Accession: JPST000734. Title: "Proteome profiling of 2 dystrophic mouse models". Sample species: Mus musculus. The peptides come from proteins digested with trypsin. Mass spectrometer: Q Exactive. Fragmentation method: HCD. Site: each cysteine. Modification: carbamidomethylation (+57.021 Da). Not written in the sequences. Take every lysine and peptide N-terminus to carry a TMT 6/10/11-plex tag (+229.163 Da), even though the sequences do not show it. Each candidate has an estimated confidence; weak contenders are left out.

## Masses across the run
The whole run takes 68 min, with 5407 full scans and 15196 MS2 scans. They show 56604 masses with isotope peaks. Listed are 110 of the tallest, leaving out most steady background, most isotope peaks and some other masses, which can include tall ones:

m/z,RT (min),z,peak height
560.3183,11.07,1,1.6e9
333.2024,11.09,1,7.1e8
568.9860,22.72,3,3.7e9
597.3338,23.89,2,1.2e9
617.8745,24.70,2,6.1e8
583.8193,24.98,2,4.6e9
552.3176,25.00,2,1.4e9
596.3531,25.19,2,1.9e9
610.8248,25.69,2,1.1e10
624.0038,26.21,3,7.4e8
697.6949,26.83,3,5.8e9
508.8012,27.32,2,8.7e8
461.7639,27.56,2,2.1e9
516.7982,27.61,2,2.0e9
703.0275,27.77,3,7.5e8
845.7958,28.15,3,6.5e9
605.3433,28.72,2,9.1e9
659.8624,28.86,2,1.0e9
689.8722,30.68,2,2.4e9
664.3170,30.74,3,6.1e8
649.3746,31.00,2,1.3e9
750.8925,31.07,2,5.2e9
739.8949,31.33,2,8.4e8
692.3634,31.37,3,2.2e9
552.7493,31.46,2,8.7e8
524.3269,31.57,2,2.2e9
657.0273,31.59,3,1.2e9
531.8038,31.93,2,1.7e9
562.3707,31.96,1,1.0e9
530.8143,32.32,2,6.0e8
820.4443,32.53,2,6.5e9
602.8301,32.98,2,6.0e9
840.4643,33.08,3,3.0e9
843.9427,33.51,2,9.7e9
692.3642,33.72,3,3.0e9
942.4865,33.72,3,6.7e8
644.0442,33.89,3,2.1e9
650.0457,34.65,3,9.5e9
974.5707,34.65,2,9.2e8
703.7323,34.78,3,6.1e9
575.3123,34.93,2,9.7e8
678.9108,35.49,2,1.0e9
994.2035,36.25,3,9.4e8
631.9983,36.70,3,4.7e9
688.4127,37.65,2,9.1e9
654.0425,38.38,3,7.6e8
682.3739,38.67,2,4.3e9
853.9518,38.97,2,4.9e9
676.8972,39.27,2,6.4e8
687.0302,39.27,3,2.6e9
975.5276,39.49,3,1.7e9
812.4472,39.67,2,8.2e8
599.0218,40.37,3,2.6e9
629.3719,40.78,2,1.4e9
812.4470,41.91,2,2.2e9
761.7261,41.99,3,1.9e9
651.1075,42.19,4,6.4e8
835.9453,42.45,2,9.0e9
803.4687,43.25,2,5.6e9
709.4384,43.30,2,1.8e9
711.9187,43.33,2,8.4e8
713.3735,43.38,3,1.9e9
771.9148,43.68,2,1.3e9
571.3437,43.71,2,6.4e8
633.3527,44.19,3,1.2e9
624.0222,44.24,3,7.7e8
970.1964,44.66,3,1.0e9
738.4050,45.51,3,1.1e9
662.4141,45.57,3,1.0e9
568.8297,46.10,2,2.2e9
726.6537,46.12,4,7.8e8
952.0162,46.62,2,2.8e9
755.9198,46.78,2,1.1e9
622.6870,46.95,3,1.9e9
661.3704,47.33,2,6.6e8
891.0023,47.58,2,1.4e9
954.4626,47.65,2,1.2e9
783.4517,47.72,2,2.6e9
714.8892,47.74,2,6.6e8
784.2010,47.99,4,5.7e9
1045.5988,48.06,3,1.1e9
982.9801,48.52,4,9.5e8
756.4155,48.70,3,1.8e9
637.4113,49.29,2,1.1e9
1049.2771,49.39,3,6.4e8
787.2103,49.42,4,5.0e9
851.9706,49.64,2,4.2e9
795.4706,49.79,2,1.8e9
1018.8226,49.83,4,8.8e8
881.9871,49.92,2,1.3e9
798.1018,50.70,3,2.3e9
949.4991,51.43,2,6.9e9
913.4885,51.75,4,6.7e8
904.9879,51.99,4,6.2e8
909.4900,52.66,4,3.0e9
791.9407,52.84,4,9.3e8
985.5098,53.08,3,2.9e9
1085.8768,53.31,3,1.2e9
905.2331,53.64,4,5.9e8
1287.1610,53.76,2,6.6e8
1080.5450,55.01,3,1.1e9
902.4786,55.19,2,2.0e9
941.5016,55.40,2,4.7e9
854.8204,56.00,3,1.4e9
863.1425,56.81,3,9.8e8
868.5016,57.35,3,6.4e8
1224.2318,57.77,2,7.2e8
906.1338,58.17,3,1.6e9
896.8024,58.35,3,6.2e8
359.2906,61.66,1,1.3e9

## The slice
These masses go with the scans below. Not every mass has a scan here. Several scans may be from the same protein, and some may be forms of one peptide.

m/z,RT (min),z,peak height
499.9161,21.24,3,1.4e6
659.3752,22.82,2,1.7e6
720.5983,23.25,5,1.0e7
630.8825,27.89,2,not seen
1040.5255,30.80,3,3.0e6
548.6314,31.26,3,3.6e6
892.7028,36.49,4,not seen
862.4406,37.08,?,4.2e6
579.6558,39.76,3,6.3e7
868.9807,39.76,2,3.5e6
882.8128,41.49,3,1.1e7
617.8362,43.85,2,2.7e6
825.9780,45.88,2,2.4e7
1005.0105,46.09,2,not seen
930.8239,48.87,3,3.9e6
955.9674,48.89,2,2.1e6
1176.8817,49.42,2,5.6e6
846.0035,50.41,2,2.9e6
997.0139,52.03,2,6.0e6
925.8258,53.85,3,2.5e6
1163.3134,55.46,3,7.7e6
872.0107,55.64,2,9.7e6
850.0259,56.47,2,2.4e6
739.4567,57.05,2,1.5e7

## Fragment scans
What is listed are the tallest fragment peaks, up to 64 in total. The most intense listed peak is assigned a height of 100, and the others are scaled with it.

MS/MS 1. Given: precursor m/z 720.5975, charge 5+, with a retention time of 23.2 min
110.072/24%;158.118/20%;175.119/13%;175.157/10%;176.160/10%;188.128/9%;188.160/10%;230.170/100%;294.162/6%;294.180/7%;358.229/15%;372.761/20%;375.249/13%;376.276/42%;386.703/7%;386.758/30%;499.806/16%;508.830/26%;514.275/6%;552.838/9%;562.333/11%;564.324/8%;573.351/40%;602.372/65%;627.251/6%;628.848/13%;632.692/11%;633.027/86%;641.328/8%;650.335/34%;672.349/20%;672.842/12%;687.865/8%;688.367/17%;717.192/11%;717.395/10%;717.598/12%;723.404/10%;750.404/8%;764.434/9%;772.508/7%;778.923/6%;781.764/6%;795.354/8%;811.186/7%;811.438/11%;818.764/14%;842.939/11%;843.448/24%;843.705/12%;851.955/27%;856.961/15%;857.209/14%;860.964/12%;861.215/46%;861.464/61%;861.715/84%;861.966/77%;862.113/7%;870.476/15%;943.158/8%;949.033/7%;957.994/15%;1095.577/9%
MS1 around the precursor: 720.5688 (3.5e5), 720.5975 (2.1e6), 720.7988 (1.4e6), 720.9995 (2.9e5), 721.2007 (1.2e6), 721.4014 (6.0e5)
Candidate: QGKPEEEAKPDEQGQDEGKPEK
ID confidence: very high, 99%
Identified fragments: {"cleaved tag": 230.170, "b11 3+": 633.027, "y3": 602.372, "y1": 376.276, "y6 2+": 573.351, "b3 2+": 386.758, "y11 2+": 851.955, "y5 2+": 508.830, "y11-NH3 2+": 843.448, "b5 2+": 499.806, "b1": 358.229, "y13 2+": 957.994, "b16 3+": 818.764, "b7 2+": 628.848, "parent-NH3 5+ 2nd isotope": 717.598, "parent-NH3 5+": 717.192, "b9 3+": 562.333, "parent-NH3 5+ isotope": 717.395, "y9 2+": 723.404, "y19 3+": 943.158, "b6 2+": 564.324, "b3": 772.508, "b11 2+": 949.033, "y10-NH3 2+": 778.923, "y15 3+": 781.764}

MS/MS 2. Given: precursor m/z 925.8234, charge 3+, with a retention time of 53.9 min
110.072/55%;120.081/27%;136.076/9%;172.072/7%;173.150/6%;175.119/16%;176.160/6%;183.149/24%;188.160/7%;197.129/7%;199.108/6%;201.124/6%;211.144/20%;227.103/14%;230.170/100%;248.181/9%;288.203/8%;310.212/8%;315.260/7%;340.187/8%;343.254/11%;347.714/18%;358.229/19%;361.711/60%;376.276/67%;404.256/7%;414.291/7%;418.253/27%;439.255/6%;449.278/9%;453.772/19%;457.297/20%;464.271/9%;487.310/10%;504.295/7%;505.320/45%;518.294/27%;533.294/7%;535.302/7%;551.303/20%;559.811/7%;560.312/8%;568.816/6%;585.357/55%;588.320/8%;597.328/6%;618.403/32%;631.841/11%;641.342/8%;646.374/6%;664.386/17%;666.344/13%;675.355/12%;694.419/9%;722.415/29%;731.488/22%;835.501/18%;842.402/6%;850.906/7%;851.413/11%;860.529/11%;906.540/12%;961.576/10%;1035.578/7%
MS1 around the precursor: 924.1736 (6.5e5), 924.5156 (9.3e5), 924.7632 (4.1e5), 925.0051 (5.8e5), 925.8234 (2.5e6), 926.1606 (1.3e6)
Candidate: QVQHLAETGSSMSDLTELLEK as its M+1 isotope
ID confidence: high, 90%
Identified fragments: {"cleaved tag": 230.170, "y1": 376.276, "b4 2+": 361.711, "b3": 585.357, "H immonium": 110.072, "y2": 505.320, "y3": 618.403, "b4": 722.415, "b5 2+": 418.253, "b7 2+": 518.294, "y4": 731.488, "b2": 457.297, "b6 2+": 453.772, "b1": 358.229, "b5": 835.501, "b6": 906.540, "b11-H2O 2+": 675.355, "y5": 860.529, "b14 2+ isotope": 851.413, "b10-H2O 2+": 631.841, "y6": 961.576, "y2-H2O": 487.310, "a4": 694.419, "b9-H2O 2+": 588.320, "b8-H2O 2+ isotope": 560.312, "b7": 1035.578, "b8-H2O 2+": 559.811, "b14 2+": 850.906, "b9 2+": 597.328, "b14-NH3 2+": 842.402, "b8 2+": 568.816}

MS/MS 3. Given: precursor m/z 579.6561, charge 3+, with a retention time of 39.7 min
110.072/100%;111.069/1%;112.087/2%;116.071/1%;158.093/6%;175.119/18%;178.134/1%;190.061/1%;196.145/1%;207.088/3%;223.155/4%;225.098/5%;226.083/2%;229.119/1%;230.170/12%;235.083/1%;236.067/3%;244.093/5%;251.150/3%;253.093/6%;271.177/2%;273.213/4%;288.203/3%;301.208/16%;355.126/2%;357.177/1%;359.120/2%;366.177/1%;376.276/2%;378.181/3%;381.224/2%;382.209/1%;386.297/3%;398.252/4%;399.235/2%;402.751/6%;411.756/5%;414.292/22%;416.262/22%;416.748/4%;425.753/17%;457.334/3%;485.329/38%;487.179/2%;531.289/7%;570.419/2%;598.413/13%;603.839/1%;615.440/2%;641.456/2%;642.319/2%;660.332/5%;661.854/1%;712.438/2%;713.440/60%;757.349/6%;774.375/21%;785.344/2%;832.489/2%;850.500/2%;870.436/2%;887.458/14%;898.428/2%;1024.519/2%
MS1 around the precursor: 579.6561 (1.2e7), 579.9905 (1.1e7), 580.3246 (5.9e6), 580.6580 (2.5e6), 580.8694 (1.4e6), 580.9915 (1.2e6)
Candidate: ALAIDHLNEDQLR
ID confidence: very high, 99%
Identified fragments: {"H immonium": 110.072, "b5": 713.440, "b3": 485.329, "b2": 414.292, "y3": 416.262, "y6": 774.375, "y1": 175.119, "b6 2+": 425.753, "b1": 301.208, "y7": 887.458, "b4": 598.413, "cleaved tag": 230.170, "y4": 531.289, "y1-NH3": 158.093, "DH internal": 253.093, "y6-NH3": 757.349, "y5": 660.332, "NE internal": 244.093, "DH-CO internal": 225.098, "a1": 273.213, "y3-H2O": 398.252, "b6-H2O 2+": 416.748, "HL-CO internal": 223.155, "HL internal": 251.150, "a2": 386.297, "a3": 457.334, "y2": 288.203, "y3-NH3": 399.235, "y2-NH3": 271.177, "y5-H2O": 642.319, "y8": 1024.519, "R-NH3 immonium": 112.087, "NED internal": 359.120, "NEDQ internal": 487.179, "a4": 570.419, "b6-H2O": 832.489, "b6": 850.500, "NE-H2O internal": 226.083, "y7-NH3": 870.436, "IDH internal": 366.177, "ID internal": 229.119, "LNE internal": 357.177, "b9 2+": 603.839}

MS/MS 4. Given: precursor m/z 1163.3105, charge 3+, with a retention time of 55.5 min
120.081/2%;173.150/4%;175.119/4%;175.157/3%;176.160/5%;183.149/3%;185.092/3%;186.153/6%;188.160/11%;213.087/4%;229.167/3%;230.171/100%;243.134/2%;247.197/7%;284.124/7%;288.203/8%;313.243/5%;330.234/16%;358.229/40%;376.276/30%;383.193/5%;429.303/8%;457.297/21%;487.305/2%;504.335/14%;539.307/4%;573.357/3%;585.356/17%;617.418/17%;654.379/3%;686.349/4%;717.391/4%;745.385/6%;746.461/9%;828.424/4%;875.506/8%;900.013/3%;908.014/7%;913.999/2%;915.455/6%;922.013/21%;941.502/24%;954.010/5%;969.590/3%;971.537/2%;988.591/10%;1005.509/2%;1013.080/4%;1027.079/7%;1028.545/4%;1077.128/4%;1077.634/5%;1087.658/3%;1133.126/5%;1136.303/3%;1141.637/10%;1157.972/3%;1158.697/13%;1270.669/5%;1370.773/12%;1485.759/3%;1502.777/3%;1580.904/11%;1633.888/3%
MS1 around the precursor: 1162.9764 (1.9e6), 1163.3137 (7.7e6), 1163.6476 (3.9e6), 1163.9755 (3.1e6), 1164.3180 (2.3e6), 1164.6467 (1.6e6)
Candidate: QVQCM[Oxidation]SLLESQKPLPDAVLEELQK as its M+1 isotope
ID confidence: very high, 99%
Identified fragments: {"cleaved tag": 230.171, "b1": 358.229, "y1": 376.276, "b2": 457.297, "y3": 617.418, "b3": 585.356, "a1": 330.234, "y2": 504.335, "y8": 1158.697, "y10": 1370.773, "y12": 1580.904, "y6": 988.591, "y4": 746.461, "a2": 429.303, "y5": 875.506, "PDA internal": 284.124, "b4": 745.385, "b6-CH4SO": 915.455, "y15 2+ isotope": 1077.634, "b9-CH4SO": 1270.669, "PDAV internal": 383.193, "b12 2+": 954.010, "a4": 717.391, "b7-CH4SO": 1028.545, "PD internal": 213.087, "b5-CH4SO": 828.424, "y15 2+": 1077.128, "PD-CO internal": 185.092, "SQK internal": 573.357, "y13 2+": 969.590, "y7": 1087.658, "b11-CH4SO": 1485.759, "y2-NH3": 487.305, "LE internal": 243.134}

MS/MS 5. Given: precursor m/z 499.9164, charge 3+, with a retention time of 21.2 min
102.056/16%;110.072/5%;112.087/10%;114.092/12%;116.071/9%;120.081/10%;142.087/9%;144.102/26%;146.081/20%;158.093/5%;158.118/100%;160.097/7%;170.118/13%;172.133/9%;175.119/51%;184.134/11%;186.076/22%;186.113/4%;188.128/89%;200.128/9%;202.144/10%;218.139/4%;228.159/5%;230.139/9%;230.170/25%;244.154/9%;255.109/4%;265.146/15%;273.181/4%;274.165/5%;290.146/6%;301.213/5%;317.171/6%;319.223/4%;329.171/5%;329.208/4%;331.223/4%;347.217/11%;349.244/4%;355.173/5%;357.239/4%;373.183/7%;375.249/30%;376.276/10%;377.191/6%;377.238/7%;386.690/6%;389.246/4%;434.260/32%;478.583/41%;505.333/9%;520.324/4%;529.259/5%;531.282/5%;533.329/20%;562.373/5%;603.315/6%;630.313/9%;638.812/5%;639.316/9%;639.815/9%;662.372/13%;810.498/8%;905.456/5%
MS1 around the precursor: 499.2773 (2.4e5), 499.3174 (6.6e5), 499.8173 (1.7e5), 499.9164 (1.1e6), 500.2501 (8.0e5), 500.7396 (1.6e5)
Candidate: FGVEQDRM[Oxidation]DR
ID confidence: very high, 99%
Identified fragments: {"y1": 175.119, "parent-CH4SO 3+": 478.583, "b2": 434.260, "cleaved tag": 230.170, "b3": 533.329, "E immonium": 102.056, "b4": 662.372, "F immonium": 120.081, "R-NH3 immonium": 112.087, "a3": 505.333, "b1": 377.238, "y3-CH4SO": 373.183, "y2": 290.146, "y1-NH3": 158.093, "b6": 905.456, "b7 2+": 531.282, "a1": 349.244}

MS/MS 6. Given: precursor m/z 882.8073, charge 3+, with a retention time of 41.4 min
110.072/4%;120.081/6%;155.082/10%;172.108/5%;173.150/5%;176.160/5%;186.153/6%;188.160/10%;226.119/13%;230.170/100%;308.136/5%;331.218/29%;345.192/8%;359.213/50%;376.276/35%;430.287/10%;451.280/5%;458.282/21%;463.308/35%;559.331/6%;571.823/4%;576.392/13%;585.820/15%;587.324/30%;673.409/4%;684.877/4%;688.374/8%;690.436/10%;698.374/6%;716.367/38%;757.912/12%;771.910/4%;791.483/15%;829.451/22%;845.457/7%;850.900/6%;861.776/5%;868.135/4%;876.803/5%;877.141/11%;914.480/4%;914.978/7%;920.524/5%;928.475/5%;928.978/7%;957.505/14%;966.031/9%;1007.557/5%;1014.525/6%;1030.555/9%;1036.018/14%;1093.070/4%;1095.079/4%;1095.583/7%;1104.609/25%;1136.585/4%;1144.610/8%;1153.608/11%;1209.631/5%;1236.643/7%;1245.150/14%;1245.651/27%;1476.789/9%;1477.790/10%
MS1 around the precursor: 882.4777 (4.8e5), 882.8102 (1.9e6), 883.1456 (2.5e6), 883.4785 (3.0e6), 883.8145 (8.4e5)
Candidate: EVEELQGRPGAFPSETNLSK
ID confidence: very high, 99%
Identified fragments: {"cleaved tag": 230.170, "b1": 359.213, "b4": 716.367, "y2": 463.308, "y1": 376.276, "b3": 587.324, "a1": 331.218, "y8": 1104.609, "b5": 829.451, "b2": 458.282, "b8 2+": 585.820, "y5": 791.483, "b17 2+": 1036.018, "b6": 957.505, "y3": 576.392, "PGA internal": 226.119, "parent-NH3 3+": 877.141, "b8-NH3": 1153.608, "y12 isotope": 1477.790, "a2": 430.287, "y4": 690.436, "PG internal": 155.082, "y16 2+": 966.031, "y17 2+": 1030.555, "y12": 1476.789, "y19 2+": 1144.610, "a4": 688.374, "b15 2+ isotope": 928.978, "y14 2+": 845.457, "y18 2+ isotope": 1095.583, "a3": 559.331, "F immonium": 120.081, "b11 2+": 698.374, "b7": 1014.525, "b15 2+": 928.475, "parent-H2O 3+": 876.803, "y6": 920.524, "y7": 1007.557, "y18 2+": 1095.079, "y4-NH3": 673.409, "b12 2+": 771.910}

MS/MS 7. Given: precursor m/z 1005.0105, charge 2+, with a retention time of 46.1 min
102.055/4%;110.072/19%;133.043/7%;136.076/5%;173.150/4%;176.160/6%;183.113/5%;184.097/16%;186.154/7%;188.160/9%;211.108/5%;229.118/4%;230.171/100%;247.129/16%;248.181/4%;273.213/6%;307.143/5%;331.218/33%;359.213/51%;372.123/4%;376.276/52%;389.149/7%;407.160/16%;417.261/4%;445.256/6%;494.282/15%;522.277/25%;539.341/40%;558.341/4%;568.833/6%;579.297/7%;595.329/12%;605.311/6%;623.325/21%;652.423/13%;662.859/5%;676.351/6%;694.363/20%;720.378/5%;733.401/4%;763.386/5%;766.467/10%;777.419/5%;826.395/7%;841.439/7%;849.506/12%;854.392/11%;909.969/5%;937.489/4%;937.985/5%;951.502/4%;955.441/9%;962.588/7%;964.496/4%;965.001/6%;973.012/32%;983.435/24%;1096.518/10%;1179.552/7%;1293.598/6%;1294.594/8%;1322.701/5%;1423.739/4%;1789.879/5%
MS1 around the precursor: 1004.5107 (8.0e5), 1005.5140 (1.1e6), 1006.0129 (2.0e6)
Candidate: EYTACELM[Oxidation]NIYK
ID confidence: very high, 99%
Identified fragments: {"cleaved tag": 230.171, "y1": 376.276, "b1": 359.213, "y2": 539.341, "a1": 331.218, "parent-CH4SO 2+": 973.012, "b2": 522.277, "b6": 983.435, "b3": 623.325, "b4": 694.363, "a2": 494.282, "y3": 652.423, "a3": 595.329, "y5-CH4SO": 849.506, "b5": 854.392, "y4": 766.467, "b7": 1096.518, "a6": 955.441, "b9-CH4SO isotope": 1294.594, "b8-CH4SO": 1179.552, "C(cam) immonium": 133.043, "y6-CH4SO": 962.588, "a5": 826.395, "b4-H2O": 676.351, "b3-H2O": 605.311, "b9-CH4SO": 1293.598, "Y immonium": 136.076, "y9-CH4SO": 1322.701, "E immonium": 102.055, "y10-CH4SO": 1423.739}

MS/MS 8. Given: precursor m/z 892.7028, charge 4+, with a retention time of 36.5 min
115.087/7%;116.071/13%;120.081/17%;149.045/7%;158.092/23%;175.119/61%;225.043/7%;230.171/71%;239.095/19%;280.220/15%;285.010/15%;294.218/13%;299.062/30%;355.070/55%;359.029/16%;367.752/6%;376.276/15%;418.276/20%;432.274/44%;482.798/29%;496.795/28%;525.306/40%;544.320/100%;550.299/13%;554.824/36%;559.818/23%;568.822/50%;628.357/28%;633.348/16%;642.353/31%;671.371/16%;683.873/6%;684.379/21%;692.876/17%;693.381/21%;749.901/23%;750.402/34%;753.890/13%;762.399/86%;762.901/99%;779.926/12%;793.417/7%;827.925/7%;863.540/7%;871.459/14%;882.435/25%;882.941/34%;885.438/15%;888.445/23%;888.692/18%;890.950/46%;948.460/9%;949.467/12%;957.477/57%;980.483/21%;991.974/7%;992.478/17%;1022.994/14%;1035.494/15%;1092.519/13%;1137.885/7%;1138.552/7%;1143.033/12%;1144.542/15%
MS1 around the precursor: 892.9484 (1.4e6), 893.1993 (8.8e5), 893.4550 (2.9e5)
Candidate: KFEEGSFTNSSDQEPE[Methyl]GLRPSGGDVQAAR
ID confidence: moderate, 75%
Could also be: KFEEGSFTNSSDQEPEGLR[Methyl]PSGGDVQAAR (very low, 10%)
Same sequence; the site is what is uncertain.
Identified fragments (top candidate): {"y5": 544.320, "y15 2+ isotope": 762.901, "y15 2+": 762.399, "cleaved tag": 230.171, "y1": 175.119, "y10": 957.477, "b6 2+": 568.822, "y17 2+": 890.950, "b3 2+": 432.274, "b5 2+": 525.306, "y17-NH3 2+ isotope": 882.941, "b9 2+ isotope": 750.402, "b7 2+": 642.353, "b4 2+": 496.795, "y17-NH3 2+": 882.435, "y1-NH3": 158.092, "b9 2+": 749.901, "b6-H2O 2+": 559.818, "parent-NH3 4+": 888.445, "b8 2+ isotope": 693.381, "parent-NH3 4+ isotope": 888.692, "b8 2+": 692.876, "F immonium": 120.081, "b7-H2O 2+": 633.348, "b12-H2O 2+": 885.438, "y20 2+": 1035.494, "b14 2+": 1022.994, "y21 2+": 1092.519, "b1 2+": 294.218, "y15-NH3 2+": 753.890, "b13-H2O 2+": 949.467, "y18 2+": 948.460, "y19 2+": 991.974, "b11-H2O 2+": 827.925, "b10 2+": 793.417, "b3": 863.540, "b8-H2O 2+": 683.873, "b2 2+": 367.752}

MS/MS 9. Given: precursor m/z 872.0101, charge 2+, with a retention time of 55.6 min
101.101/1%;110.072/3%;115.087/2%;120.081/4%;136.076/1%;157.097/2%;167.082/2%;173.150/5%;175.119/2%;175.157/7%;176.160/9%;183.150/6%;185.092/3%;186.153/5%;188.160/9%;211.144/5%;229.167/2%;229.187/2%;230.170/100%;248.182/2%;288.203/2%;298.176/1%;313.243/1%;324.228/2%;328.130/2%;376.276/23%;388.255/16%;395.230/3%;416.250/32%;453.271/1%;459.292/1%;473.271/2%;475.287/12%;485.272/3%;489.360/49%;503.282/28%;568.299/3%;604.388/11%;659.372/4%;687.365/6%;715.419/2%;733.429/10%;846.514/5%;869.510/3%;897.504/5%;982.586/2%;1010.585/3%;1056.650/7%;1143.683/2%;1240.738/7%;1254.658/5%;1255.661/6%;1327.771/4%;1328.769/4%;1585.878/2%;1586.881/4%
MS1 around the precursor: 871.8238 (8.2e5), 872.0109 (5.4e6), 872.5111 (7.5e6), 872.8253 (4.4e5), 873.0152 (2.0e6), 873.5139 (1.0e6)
Candidate: WSPSPLIEDLK
ID confidence: very high, 99%
Identified fragments: {"cleaved tag": 230.170, "y2": 489.360, "b1": 416.250, "b2": 503.282, "y1": 376.276, "a1": 388.255, "a2": 475.287, "y3": 604.388, "y4": 733.429, "y9": 1240.738, "y7": 1056.650, "b4": 687.365, "b9 isotope": 1255.661, "PL-CO internal": 183.150, "y5": 846.514, "b6": 897.504, "b9": 1254.658, "PL internal": 211.144, "a4": 659.372, "y10 isotope": 1328.769, "y10": 1327.771, "b2-H2O": 485.272, "PLIED internal": 568.299, "a6": 869.510, "b7": 1010.585, "PSPL internal": 395.230, "SP internal": 185.092, "PLI internal": 324.228, "y8": 1143.683, "SP-CO internal": 157.097, "SP-H2O internal": 167.082, "y4-H2O": 715.419, "SPL internal": 298.176, "PLIE internal": 453.271}

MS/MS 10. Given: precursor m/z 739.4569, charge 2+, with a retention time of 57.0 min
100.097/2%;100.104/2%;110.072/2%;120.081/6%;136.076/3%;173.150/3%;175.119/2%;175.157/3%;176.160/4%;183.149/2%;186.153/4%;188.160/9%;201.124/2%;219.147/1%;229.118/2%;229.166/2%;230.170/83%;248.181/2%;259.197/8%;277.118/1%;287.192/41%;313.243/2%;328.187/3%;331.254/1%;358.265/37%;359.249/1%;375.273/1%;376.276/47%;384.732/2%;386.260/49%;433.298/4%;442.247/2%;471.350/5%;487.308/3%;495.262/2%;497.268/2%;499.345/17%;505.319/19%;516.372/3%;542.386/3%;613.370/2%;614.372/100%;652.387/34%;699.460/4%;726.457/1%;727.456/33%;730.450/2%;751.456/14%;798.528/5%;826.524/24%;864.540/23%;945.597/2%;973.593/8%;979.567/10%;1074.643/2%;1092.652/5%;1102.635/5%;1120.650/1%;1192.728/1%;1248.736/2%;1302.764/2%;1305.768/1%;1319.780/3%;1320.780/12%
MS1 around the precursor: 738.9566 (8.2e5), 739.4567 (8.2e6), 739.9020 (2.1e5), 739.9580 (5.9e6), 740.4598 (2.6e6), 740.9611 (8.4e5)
Candidate: GVIDLVFEK
ID confidence: very high, 99%
Identified fragments: {"b4": 614.372, "cleaved tag": 230.170, "b2": 386.260, "y1": 376.276, "b1": 287.192, "a2": 358.265, "y3": 652.387, "b5": 727.456, "b6": 826.524, "y5": 864.540, "y2": 505.319, "b3": 499.345, "y4": 751.456, "y6": 979.567, "a1": 259.197, "b7": 973.593, "F immonium": 120.081, "a3": 471.350, "y7": 1092.652, "b8": 1102.635, "a6": 798.528, "a5": 699.460, "VID internal": 328.187, "y2-H2O": 487.308, "ID internal": 229.118, "ID-CO internal": 201.124, "parent-H2O 2+": 730.450, "a7": 945.597, "y7-H2O": 1074.643, "y1-NH3": 359.249, "FE internal": 277.118}

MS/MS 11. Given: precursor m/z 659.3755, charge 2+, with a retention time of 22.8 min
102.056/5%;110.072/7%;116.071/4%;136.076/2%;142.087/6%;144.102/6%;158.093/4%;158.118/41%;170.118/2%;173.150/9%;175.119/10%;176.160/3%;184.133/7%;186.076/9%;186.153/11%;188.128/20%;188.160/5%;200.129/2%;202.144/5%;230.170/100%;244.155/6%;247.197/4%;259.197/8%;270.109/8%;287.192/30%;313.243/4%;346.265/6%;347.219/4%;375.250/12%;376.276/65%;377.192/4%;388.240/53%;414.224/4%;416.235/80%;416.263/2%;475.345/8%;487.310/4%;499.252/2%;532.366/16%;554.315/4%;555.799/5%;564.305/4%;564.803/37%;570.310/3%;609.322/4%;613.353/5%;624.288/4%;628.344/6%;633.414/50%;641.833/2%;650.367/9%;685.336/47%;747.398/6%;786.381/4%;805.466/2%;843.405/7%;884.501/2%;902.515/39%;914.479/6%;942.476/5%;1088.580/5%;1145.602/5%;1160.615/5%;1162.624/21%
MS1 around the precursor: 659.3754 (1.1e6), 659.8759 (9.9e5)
Candidate: GEPGDTGVK
ID confidence: very high, 99%
Identified fragments: {"cleaved tag": 230.170, "b2": 416.235, "y1": 376.276, "a2": 388.240, "y4": 633.414, "b5": 685.336, "y7": 902.515, "b1": 287.192, "y3": 532.366, "parent-H2O 2+": 650.367, "y2": 475.345, "a1": 259.197, "PGD internal": 270.109, "b7": 843.405, "a8": 914.479, "E immonium": 102.056, "b8": 942.476, "b6": 786.381, "b4": 570.310, "y7-H2O": 884.501, "y6": 805.466}

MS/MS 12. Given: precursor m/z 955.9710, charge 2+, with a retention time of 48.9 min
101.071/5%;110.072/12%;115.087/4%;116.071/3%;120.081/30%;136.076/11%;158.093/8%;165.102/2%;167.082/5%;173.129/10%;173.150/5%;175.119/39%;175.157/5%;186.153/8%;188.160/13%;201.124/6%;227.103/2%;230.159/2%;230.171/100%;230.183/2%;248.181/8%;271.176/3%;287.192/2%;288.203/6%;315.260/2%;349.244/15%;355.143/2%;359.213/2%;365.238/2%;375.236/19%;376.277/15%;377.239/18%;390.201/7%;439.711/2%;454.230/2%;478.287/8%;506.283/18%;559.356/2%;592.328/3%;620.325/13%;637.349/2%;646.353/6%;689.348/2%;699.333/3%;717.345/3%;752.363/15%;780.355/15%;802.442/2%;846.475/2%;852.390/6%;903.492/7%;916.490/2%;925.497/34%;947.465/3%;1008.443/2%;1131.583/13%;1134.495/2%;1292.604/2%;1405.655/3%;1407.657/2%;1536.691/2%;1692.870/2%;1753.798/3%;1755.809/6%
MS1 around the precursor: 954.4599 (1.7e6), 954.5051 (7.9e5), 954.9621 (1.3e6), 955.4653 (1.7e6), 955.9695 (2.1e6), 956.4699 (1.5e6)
Candidate: FENCPMGSLAAESIR
ID confidence: very high, 99%
Identified fragments: {"cleaved tag": 230.171, "y1": 175.119, "F immonium": 120.081, "y3": 375.236, "b1": 377.239, "b2": 506.283, "a1": 349.244, "b4": 780.355, "a4": 752.363, "y11": 1131.583, "b3": 620.325, "SL-CO internal": 173.129, "a2": 478.287, "y1-NH3": 158.093, "y9": 903.492, "SL internal": 201.124, "y6": 646.353, "y2": 288.203, "a3": 592.328, "y13": 1405.655, "y2-NH3": 271.176, "y8": 846.475, "b8-H2O": 1134.495, "b12": 1536.691, "b11": 1407.657, "b6": 1008.443}

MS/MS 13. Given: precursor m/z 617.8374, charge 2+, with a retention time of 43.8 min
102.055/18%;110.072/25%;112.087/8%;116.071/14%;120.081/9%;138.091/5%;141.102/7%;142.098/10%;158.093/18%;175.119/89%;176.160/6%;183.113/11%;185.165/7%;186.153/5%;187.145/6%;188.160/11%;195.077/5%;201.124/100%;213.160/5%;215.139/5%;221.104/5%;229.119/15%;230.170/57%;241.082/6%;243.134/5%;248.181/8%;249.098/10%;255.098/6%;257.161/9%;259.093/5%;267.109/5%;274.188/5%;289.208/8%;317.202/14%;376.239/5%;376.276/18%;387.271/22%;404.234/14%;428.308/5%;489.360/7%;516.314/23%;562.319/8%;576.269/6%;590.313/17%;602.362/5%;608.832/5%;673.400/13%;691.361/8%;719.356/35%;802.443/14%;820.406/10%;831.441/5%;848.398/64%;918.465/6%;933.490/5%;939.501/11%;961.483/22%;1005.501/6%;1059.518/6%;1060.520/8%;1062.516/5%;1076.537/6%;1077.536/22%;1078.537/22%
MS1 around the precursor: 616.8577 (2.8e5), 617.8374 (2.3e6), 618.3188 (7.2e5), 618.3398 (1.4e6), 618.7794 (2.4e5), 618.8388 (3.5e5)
Candidate: SSWEELVR
ID confidence: very high, 99%
Identified fragments: {"y1": 175.119, "b5": 848.398, "cleaved tag": 230.170, "b4": 719.356, "y4": 516.314, "b6": 961.483, "y3": 387.271, "y1-NH3": 158.093, "E immonium": 102.055, "b3": 590.313, "b1": 317.202, "b2": 404.234, "a5": 820.406, "y2-NH3": 257.161, "a1": 289.208, "a4": 691.361, "R-NH3 immonium": 112.087, "a3": 562.319, "y7": 918.465, "y2": 274.188, "a6": 933.490, "y6": 831.441, "parent-H2O 2+": 608.832, "a2": 376.239}

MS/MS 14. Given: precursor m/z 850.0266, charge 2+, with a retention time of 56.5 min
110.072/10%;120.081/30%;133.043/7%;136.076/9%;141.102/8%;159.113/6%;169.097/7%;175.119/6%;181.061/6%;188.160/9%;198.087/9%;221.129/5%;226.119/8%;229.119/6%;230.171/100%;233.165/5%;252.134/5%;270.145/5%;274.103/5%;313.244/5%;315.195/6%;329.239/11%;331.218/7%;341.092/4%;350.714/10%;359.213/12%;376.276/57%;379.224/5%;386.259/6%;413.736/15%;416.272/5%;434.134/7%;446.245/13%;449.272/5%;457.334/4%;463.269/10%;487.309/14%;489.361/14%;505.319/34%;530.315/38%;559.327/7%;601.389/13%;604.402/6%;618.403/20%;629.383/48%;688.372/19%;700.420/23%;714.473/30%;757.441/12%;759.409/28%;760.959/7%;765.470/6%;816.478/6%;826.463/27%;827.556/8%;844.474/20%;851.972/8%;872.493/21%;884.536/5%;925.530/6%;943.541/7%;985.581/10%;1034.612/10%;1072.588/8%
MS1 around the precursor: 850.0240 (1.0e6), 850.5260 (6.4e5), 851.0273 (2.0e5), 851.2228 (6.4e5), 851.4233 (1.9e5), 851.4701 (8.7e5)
Candidate: ESLEAILPQLK
ID confidence: very high, 99%
Identified fragments: {"cleaved tag": 230.171, "y1": 376.276, "y4": 714.473, "b5": 759.409, "b6": 872.493, "y9-H2O 2+": 618.403, "b4": 688.372, "y2": 489.361, "b2": 446.245, "b1": 359.213, "b7": 985.581, "y5": 827.556, "b3": 559.327, "a1": 331.218}

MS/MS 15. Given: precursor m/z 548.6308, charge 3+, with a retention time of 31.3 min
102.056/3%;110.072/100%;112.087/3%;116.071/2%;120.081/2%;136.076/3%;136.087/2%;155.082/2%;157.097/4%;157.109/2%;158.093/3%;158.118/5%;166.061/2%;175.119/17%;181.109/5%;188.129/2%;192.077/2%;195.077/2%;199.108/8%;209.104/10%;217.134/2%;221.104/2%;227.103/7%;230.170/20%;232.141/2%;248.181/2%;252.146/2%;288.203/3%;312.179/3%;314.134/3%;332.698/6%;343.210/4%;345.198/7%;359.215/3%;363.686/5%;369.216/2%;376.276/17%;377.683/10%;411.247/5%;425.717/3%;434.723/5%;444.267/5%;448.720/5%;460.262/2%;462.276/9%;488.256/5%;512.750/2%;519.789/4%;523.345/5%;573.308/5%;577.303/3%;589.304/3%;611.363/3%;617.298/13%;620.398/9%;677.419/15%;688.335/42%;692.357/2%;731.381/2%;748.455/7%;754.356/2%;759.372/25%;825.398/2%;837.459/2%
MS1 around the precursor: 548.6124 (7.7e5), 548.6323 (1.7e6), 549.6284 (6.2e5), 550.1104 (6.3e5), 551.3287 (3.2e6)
Candidate: DVEDAHAGPFK
ID confidence: very high, 99%
Identified fragments: {"H immonium": 110.072, "b4": 688.335, "b5": 759.372, "cleaved tag": 230.170, "y1": 376.276, "y4": 677.419, "AH internal": 209.104, "y3": 620.398, "y5": 748.455, "b1": 345.198, "b3": 573.308, "y2": 523.345, "AH-CO internal": 181.109, "b2": 444.267, "b6 2+": 448.720, "E immonium": 102.056, "a5": 731.381, "GP internal": 155.082, "F immonium": 120.081, "b8 2+": 512.750}

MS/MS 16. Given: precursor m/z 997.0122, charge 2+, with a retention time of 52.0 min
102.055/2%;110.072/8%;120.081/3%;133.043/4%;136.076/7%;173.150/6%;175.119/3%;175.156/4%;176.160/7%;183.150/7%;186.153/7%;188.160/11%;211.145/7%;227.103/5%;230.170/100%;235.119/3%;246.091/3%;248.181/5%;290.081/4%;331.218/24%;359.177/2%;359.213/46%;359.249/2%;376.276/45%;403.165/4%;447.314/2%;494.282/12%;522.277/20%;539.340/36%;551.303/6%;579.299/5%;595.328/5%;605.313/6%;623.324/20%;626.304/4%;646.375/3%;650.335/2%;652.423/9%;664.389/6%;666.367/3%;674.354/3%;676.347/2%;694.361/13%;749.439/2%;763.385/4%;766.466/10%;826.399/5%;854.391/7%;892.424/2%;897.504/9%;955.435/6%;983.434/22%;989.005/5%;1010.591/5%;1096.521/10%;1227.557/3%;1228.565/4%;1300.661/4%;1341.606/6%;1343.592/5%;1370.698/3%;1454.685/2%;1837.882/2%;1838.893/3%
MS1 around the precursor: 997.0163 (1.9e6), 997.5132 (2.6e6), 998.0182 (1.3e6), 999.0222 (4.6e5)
Against scan 7, the neutral mass is about 16.00 Da lighter. Recurring here: scan 7's b4, b5, b6, b7, y1, y2, y3 and y4.
Candidate: EYTACELMNIYK
ID confidence: very high, 99%
Identified fragments: {"cleaved tag": 230.170, "b1": 359.213, "y1": 376.276, "y2": 539.340, "a1": 331.218, "b6": 983.434, "b2": 522.277, "b3": 623.324, "b4": 694.361, "a2": 494.282, "y4": 766.466, "b7": 1096.521, "y3": 652.423, "y5": 897.504, "Y immonium": 136.076, "b5": 854.391, "b9": 1341.606, "b3-H2O": 605.313, "a6": 955.435, "a5": 826.399, "a3": 595.328, "y6": 1010.591, "CEL internal": 403.165, "C(cam) immonium": 133.043, "CE internal": 290.081, "b8 isotope": 1228.565, "a4": 666.367, "b8": 1227.557, "y9": 1370.698, "MN internal": 246.091, "y1-NH3": 359.249, "E immonium": 102.055, "y4-NH3": 749.439, "b4-H2O": 676.347, "LMN internal": 359.177, "y8 2+": 650.335, "b10": 1454.685}

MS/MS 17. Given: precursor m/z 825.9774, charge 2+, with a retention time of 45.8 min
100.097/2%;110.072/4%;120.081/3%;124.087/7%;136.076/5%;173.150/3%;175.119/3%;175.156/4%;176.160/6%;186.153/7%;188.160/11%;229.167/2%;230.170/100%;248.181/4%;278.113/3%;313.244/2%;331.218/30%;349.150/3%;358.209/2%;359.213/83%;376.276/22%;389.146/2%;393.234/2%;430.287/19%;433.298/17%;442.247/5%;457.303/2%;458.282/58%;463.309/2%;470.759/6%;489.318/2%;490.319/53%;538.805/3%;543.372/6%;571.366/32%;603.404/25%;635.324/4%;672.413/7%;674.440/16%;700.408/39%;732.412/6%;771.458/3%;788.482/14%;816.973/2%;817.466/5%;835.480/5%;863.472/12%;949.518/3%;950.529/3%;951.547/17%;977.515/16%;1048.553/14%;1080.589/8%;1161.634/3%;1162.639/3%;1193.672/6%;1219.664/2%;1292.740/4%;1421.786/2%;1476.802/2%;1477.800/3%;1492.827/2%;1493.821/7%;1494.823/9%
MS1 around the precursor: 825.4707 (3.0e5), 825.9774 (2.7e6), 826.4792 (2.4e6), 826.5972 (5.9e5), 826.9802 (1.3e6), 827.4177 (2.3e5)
Candidate: EVLEYNALGGK
ID confidence: very high, 99%
Identified fragments: {"cleaved tag": 230.170, "b1": 359.213, "b2": 458.282, "y3": 490.319, "b4": 700.408, "b3": 571.366, "a1": 331.218, "y4": 603.404, "y1": 376.276, "a2": 430.287, "y7": 951.547, "y2": 433.298, "y5": 674.440, "b6": 977.515, "b7": 1048.553, "y6": 788.482, "b5": 863.472, "y8": 1080.589, "a4": 672.413, "y9": 1193.672, "a3": 543.372, "Y immonium": 136.076, "parent-NH3 2+": 817.466, "a5": 835.480, "y10": 1292.740, "b8 isotope": 1162.639, "y6-NH3": 771.458, "a6 isotope": 950.529, "b8": 1161.634, "YN internal": 278.113, "a6": 949.518, "YNA internal": 349.150, "parent-H2O 2+": 816.973}

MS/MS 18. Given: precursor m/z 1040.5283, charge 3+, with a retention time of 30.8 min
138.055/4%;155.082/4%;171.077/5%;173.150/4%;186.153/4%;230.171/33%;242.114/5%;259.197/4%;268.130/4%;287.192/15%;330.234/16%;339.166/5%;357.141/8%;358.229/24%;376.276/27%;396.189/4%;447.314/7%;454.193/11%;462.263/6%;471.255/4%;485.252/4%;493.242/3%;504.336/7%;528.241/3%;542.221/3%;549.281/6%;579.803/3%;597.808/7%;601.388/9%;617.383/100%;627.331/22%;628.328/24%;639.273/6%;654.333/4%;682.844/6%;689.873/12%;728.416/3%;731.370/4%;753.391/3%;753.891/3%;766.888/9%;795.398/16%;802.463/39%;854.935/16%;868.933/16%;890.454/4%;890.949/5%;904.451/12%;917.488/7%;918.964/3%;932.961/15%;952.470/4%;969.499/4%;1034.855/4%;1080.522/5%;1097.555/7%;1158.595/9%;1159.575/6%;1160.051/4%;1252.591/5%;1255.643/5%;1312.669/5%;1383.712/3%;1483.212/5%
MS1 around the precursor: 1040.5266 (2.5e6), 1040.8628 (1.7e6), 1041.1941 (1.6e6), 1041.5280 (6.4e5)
Candidate: GAPGDRGEAGPP[Oxidation]GPAGFAGPP[Oxidation]GADGQP[Oxidation]GAK
ID confidence: moderate, 75%
Identified fragments: {"y4": 617.383, "y6": 802.463, "cleaved tag": 230.171, "y1": 376.276, "y11 2+": 628.328, "b2": 358.229, "b5": 627.331, "a2": 330.234, "b17 2+": 868.933, "b16 2+": 795.398, "b19 2+": 932.961, "b1": 287.192, "b18 2+": 904.451, "PP[Oxidation]GAD internal": 454.193, "y10": 1158.595, "b15 2+": 766.888, "P[Oxidation]GAD internal": 357.141, "y7": 917.488, "b11 2+": 597.808, "b10": 1097.555, "y3": 504.336, "y2": 447.314, "b10 2+": 549.281, "b13 2+": 682.844, "P[Oxidation]G internal": 171.077, "y11": 1255.643, "AGPP[Oxidation] internal": 339.166, "QP[Oxidation] internal": 242.114, "b10-NH3": 1080.522, "y12": 1312.669, "a1": 259.197, "PG internal": 155.082, "b8 2+": 485.252, "P[Oxidation]GPAG internal": 396.189, "b12 2+": 654.333, "GPP[Oxidation] internal": 268.130, "b14 2+": 731.370, "b8": 969.499, "b8-NH3": 952.470, "parent-NH3 3+": 1034.855, "PP[Oxidation]GPAG internal": 493.242, "P[Oxidation]GADGQ internal": 542.221, "y10 2+": 579.803, "y5-NH3": 728.416, "y13": 1383.712}

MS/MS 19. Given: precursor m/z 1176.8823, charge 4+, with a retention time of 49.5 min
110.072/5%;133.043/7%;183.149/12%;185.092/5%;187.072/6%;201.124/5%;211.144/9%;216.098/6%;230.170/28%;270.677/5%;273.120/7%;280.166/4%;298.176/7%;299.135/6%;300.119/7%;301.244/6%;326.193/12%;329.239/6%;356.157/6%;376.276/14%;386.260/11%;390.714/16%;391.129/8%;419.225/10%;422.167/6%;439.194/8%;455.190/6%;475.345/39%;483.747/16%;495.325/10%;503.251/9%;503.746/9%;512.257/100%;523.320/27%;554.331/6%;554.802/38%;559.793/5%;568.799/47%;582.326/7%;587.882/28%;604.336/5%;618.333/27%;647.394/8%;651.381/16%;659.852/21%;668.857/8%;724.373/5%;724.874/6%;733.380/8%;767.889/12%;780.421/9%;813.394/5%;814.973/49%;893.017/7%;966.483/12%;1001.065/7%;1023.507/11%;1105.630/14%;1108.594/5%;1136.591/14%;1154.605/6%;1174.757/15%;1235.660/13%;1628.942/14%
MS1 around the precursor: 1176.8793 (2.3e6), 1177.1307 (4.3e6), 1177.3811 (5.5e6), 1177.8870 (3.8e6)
Candidate: VGHQEGEGLVTECLPSNGTSVLPLSQGVPQNDGLKGDVK as its M+1 isotope
ID confidence: high, 90%
Could also be: VGHQEGEGLVTECLPSN[Deamidated]GTSVLPLSQGVPQNDGLKGDVK (very low, 10%)
Either deamidation, or the instrument picked a heavier isotope.
Identified fragments (top candidate): {"b8 2+": 512.257, "y11 2+": 814.973, "b9 2+": 568.799, "y2": 475.345, "y7 2+": 587.882, "cleaved tag": 230.170, "b3": 523.320, "b10 2+": 618.333, "b11-H2O 2+": 659.852, "b7 2+": 483.747, "b4": 651.381, "b5 2+": 390.714, "y7": 1174.757, "y1": 376.276, "b9": 1136.591, "y11": 1628.942, "y17 2+": 1105.630, "b10": 1235.660, "LP-CO internal": 183.149, "b7": 966.483, "b4 2+": 326.193, "b2": 386.260, "b8": 1023.507, "a3": 495.325, "b6 2+": 419.225, "b8-H2O 2+": 503.251, "LP internal": 211.144, "b5": 780.421, "b8-NH3 2+": 503.746, "TEC internal": 391.129, "y4": 647.394, "b11 2+": 668.857, "b12 2+": 733.380, "y13 2+": 893.017, "LPS internal": 298.176, "PLSQGV internal": 582.326, "NGT internal": 273.120, "C(cam) immonium": 133.043, "b1": 329.239, "SQ internal": 216.098, "b12-H2O 2+ isotope": 724.874, "EG internal": 187.072, "PSNG internal": 356.157, "PSN internal": 299.135, "a1": 301.244, "PQND internal": 455.190, "H immonium": 110.072, "b12-H2O 2+": 724.373, "a9": 1108.594, "PS internal": 185.092, "VT internal": 201.124, "b13 2+": 813.394, "b9-H2O 2+": 559.793, "LPS-H2O internal": 280.166}

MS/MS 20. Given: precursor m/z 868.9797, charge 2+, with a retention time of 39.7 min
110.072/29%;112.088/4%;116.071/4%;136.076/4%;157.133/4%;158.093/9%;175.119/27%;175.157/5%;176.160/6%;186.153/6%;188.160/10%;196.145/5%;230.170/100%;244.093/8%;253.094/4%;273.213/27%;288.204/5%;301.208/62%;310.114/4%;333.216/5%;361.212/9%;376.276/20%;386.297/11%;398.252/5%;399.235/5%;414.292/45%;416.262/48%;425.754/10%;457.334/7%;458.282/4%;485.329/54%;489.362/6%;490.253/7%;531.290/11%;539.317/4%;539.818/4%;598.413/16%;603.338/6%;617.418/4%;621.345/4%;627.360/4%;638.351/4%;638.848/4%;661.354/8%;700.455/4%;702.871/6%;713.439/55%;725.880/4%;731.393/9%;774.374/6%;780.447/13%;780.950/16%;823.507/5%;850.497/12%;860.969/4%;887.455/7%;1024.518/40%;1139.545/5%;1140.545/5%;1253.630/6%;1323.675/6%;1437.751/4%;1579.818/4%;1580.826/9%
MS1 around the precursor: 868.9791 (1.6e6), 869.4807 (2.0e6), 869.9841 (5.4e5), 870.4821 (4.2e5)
Same neutral mass as scan 3, at another charge and at about the same time. Recurring here: scan 3's b6 2+, y1, y2, y3, y4, y6, y7 and y8.
Candidate: ALAIDHLNEDQLR
ID confidence: very high, 99%
Identified fragments: {"cleaved tag": 230.170, "b1": 301.208, "b5": 713.439, "b3": 485.329, "y3": 416.262, "b2": 414.292, "y8": 1024.518, "H immonium": 110.072, "y1": 175.119, "a1": 273.213, "b4": 598.413, "b6": 850.497, "y4": 531.290, "a2": 386.297, "b6 2+": 425.754, "y1-NH3": 158.093, "NE internal": 244.093, "b10 2+": 661.354, "a3": 457.334, "y7": 887.455, "y11": 1323.675, "y6": 774.374, "y3-NH3": 399.235, "y9 isotope": 1140.545, "y2": 288.204, "y9": 1139.545, "y3-H2O": 398.252, "DH internal": 253.094, "b8 2+ isotope": 539.818, "b8 2+": 539.317, "R-NH3 immonium": 112.088}

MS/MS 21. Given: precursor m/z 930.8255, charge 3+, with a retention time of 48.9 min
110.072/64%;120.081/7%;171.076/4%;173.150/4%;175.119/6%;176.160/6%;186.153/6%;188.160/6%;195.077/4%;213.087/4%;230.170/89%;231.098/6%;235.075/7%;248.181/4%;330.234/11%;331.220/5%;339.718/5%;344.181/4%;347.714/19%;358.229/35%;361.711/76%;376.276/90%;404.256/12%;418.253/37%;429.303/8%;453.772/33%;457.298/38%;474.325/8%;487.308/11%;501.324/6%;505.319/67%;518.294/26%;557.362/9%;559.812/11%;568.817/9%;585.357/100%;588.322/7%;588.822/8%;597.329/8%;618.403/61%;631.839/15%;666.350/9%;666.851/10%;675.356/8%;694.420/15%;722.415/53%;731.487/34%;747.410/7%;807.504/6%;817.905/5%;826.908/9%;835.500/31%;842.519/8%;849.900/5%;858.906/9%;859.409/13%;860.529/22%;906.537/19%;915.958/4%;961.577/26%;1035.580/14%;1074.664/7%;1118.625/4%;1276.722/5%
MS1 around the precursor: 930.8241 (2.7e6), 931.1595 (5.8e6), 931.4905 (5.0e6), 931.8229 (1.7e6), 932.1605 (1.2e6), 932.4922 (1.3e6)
Candidate: QVQHLAETGSSM[Oxidation]SDLTELLEK
ID confidence: very high, 99%
Identified fragments: {"b3": 585.357, "y1": 376.276, "cleaved tag": 230.170, "b4 2+": 361.711, "y2": 505.319, "H immonium": 110.072, "y3": 618.403, "b4": 722.415, "b2": 457.298, "b5 2+": 418.253, "b1": 358.229, "y4": 731.487, "b6 2+": 453.772, "b5": 835.500, "b7 2+": 518.294, "y6": 961.577, "y5": 860.529, "b6": 906.537, "a4": 694.420, "b10-H2O 2+": 631.839, "b7": 1035.580, "b14 2+ isotope": 859.409, "y2-H2O": 487.308, "a1": 330.234, "b8-H2O 2+": 559.812, "a3": 557.362, "b14 2+": 858.906, "b8 2+": 568.817, "b9 2+": 597.329, "b11-H2O 2+": 675.356, "a2": 429.303, "b9-H2O 2+ isotope": 588.822, "y5-H2O": 842.519, "SM[Oxidation] internal": 235.075, "y7": 1074.664, "b9-H2O 2+": 588.322, "ET internal": 231.098, "a5": 807.504, "y9": 1276.722, "b14-H2O 2+": 849.900, "ET-H2O internal": 213.087, "LTE internal": 344.181, "b8-H2O": 1118.625}

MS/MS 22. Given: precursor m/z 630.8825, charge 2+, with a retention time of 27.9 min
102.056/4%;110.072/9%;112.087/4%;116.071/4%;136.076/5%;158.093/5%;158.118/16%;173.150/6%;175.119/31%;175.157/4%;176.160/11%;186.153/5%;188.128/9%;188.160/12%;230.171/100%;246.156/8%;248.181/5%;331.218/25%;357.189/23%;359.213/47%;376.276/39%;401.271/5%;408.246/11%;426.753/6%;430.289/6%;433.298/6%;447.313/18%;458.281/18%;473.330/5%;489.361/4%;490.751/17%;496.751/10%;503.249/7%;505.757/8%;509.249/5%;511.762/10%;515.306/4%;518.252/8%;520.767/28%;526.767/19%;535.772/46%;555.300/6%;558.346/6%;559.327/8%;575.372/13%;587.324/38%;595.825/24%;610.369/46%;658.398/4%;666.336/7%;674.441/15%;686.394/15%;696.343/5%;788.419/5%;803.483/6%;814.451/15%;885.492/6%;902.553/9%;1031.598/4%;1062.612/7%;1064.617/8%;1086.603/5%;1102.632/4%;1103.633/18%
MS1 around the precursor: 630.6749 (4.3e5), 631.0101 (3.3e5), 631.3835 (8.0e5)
Candidate: EVEVQAK
ID confidence: very high, 99%
Identified fragments: {"cleaved tag": 230.171, "b1": 359.213, "y1": 376.276, "b3": 587.324, "a1": 331.218, "y2": 447.313, "b2": 458.281, "y4": 674.441, "b4": 686.394, "b5": 814.451, "y3": 575.372, "y6": 902.553, "a3": 559.327, "a2": 430.289, "y3-NH3": 558.346, "b6": 885.492, "y5": 803.483, "a4": 658.398, "E immonium": 102.056}

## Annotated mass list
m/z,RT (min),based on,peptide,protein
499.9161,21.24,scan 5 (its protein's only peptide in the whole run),FGVEQDRM[Oxidation]DR,Cttn (rests on one peptide)
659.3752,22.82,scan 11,GEPGDTGVK,Col1a1
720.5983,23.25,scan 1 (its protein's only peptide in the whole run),QGKPEEEAKPDEQGQDEGKPEK,Tceal3 (rests on one peptide)
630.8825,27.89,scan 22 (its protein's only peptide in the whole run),EVEVQAK,Ftsj3 (rests on one peptide)
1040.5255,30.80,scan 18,GAPGDRGEAGPP[Oxidation]GPAGFAGPP[Oxidation]GADGQP[Oxidation]GAK (uncertain),"Col1a1, if the peptide is right"
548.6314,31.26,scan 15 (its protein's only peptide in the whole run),DVEDAHAGPFK,Gnptab (rests on one peptide)
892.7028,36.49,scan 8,KFEEGSFTNSSDQEPE[Methyl]GLRPSGGDVQAAR (site uncertain),Xirp1
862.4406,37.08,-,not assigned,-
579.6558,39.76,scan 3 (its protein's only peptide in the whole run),ALAIDHLNEDQLR,Tnnt2 (rests on one peptide)
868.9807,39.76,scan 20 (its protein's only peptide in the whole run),ALAIDHLNEDQLR,Tnnt2 (rests on one peptide)
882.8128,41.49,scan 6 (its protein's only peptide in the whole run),EVEELQGRPGAFPSETNLSK,Ubr3 (rests on one peptide)
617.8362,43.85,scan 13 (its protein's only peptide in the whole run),SSWEELVR,Usp25 (rests on one peptide)
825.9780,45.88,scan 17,EVLEYNALGGK,Fdps
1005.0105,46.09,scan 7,EYTACELM[Oxidation]NIYK,Farsb
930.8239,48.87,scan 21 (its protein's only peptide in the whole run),QVQHLAETGSSM[Oxidation]SDLTELLEK,Skic3 (rests on one peptide)
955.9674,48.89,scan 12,FENCPMGSLAAESIR,Xirp1
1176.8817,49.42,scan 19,VGHQEGEGLVTECLPSNGTSVLPLSQGVPQNDGLKGDVK as its M+1 isotope,Xirp1
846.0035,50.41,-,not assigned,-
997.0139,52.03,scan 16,EYTACELMNIYK,Farsb
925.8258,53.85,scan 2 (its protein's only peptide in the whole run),QVQHLAETGSSMSDLTELLEK as its M+1 isotope,Skic3 (rests on one peptide)
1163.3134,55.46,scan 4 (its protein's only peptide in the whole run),QVQCM[Oxidation]SLLESQKPLPDAVLEELQK as its M+1 isotope,Skic3 (rests on one peptide)
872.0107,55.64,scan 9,WSPSPLIEDLK,Acad10
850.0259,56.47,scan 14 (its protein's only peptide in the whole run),ESLEAILPQLK,Ifit3 (rests on one peptide)
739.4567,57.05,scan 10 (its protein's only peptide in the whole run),GVIDLVFEK,Eif4g3 (rests on one peptide)

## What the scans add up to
- Scans 2, 4 and 21: 2 peptides of Superkiller complex protein 3 (Skic3, F8VPK0). These scans cover residues 789-809 and 1367-1390 of its 1563 residues.
- Scans 8, 12 and 19: 3 peptides of Xin actin-binding repeat-containing protein 1 (Xirp1, O70373). These scans cover residues 129-157, 405-443 and 736-750 of its 1129 residues.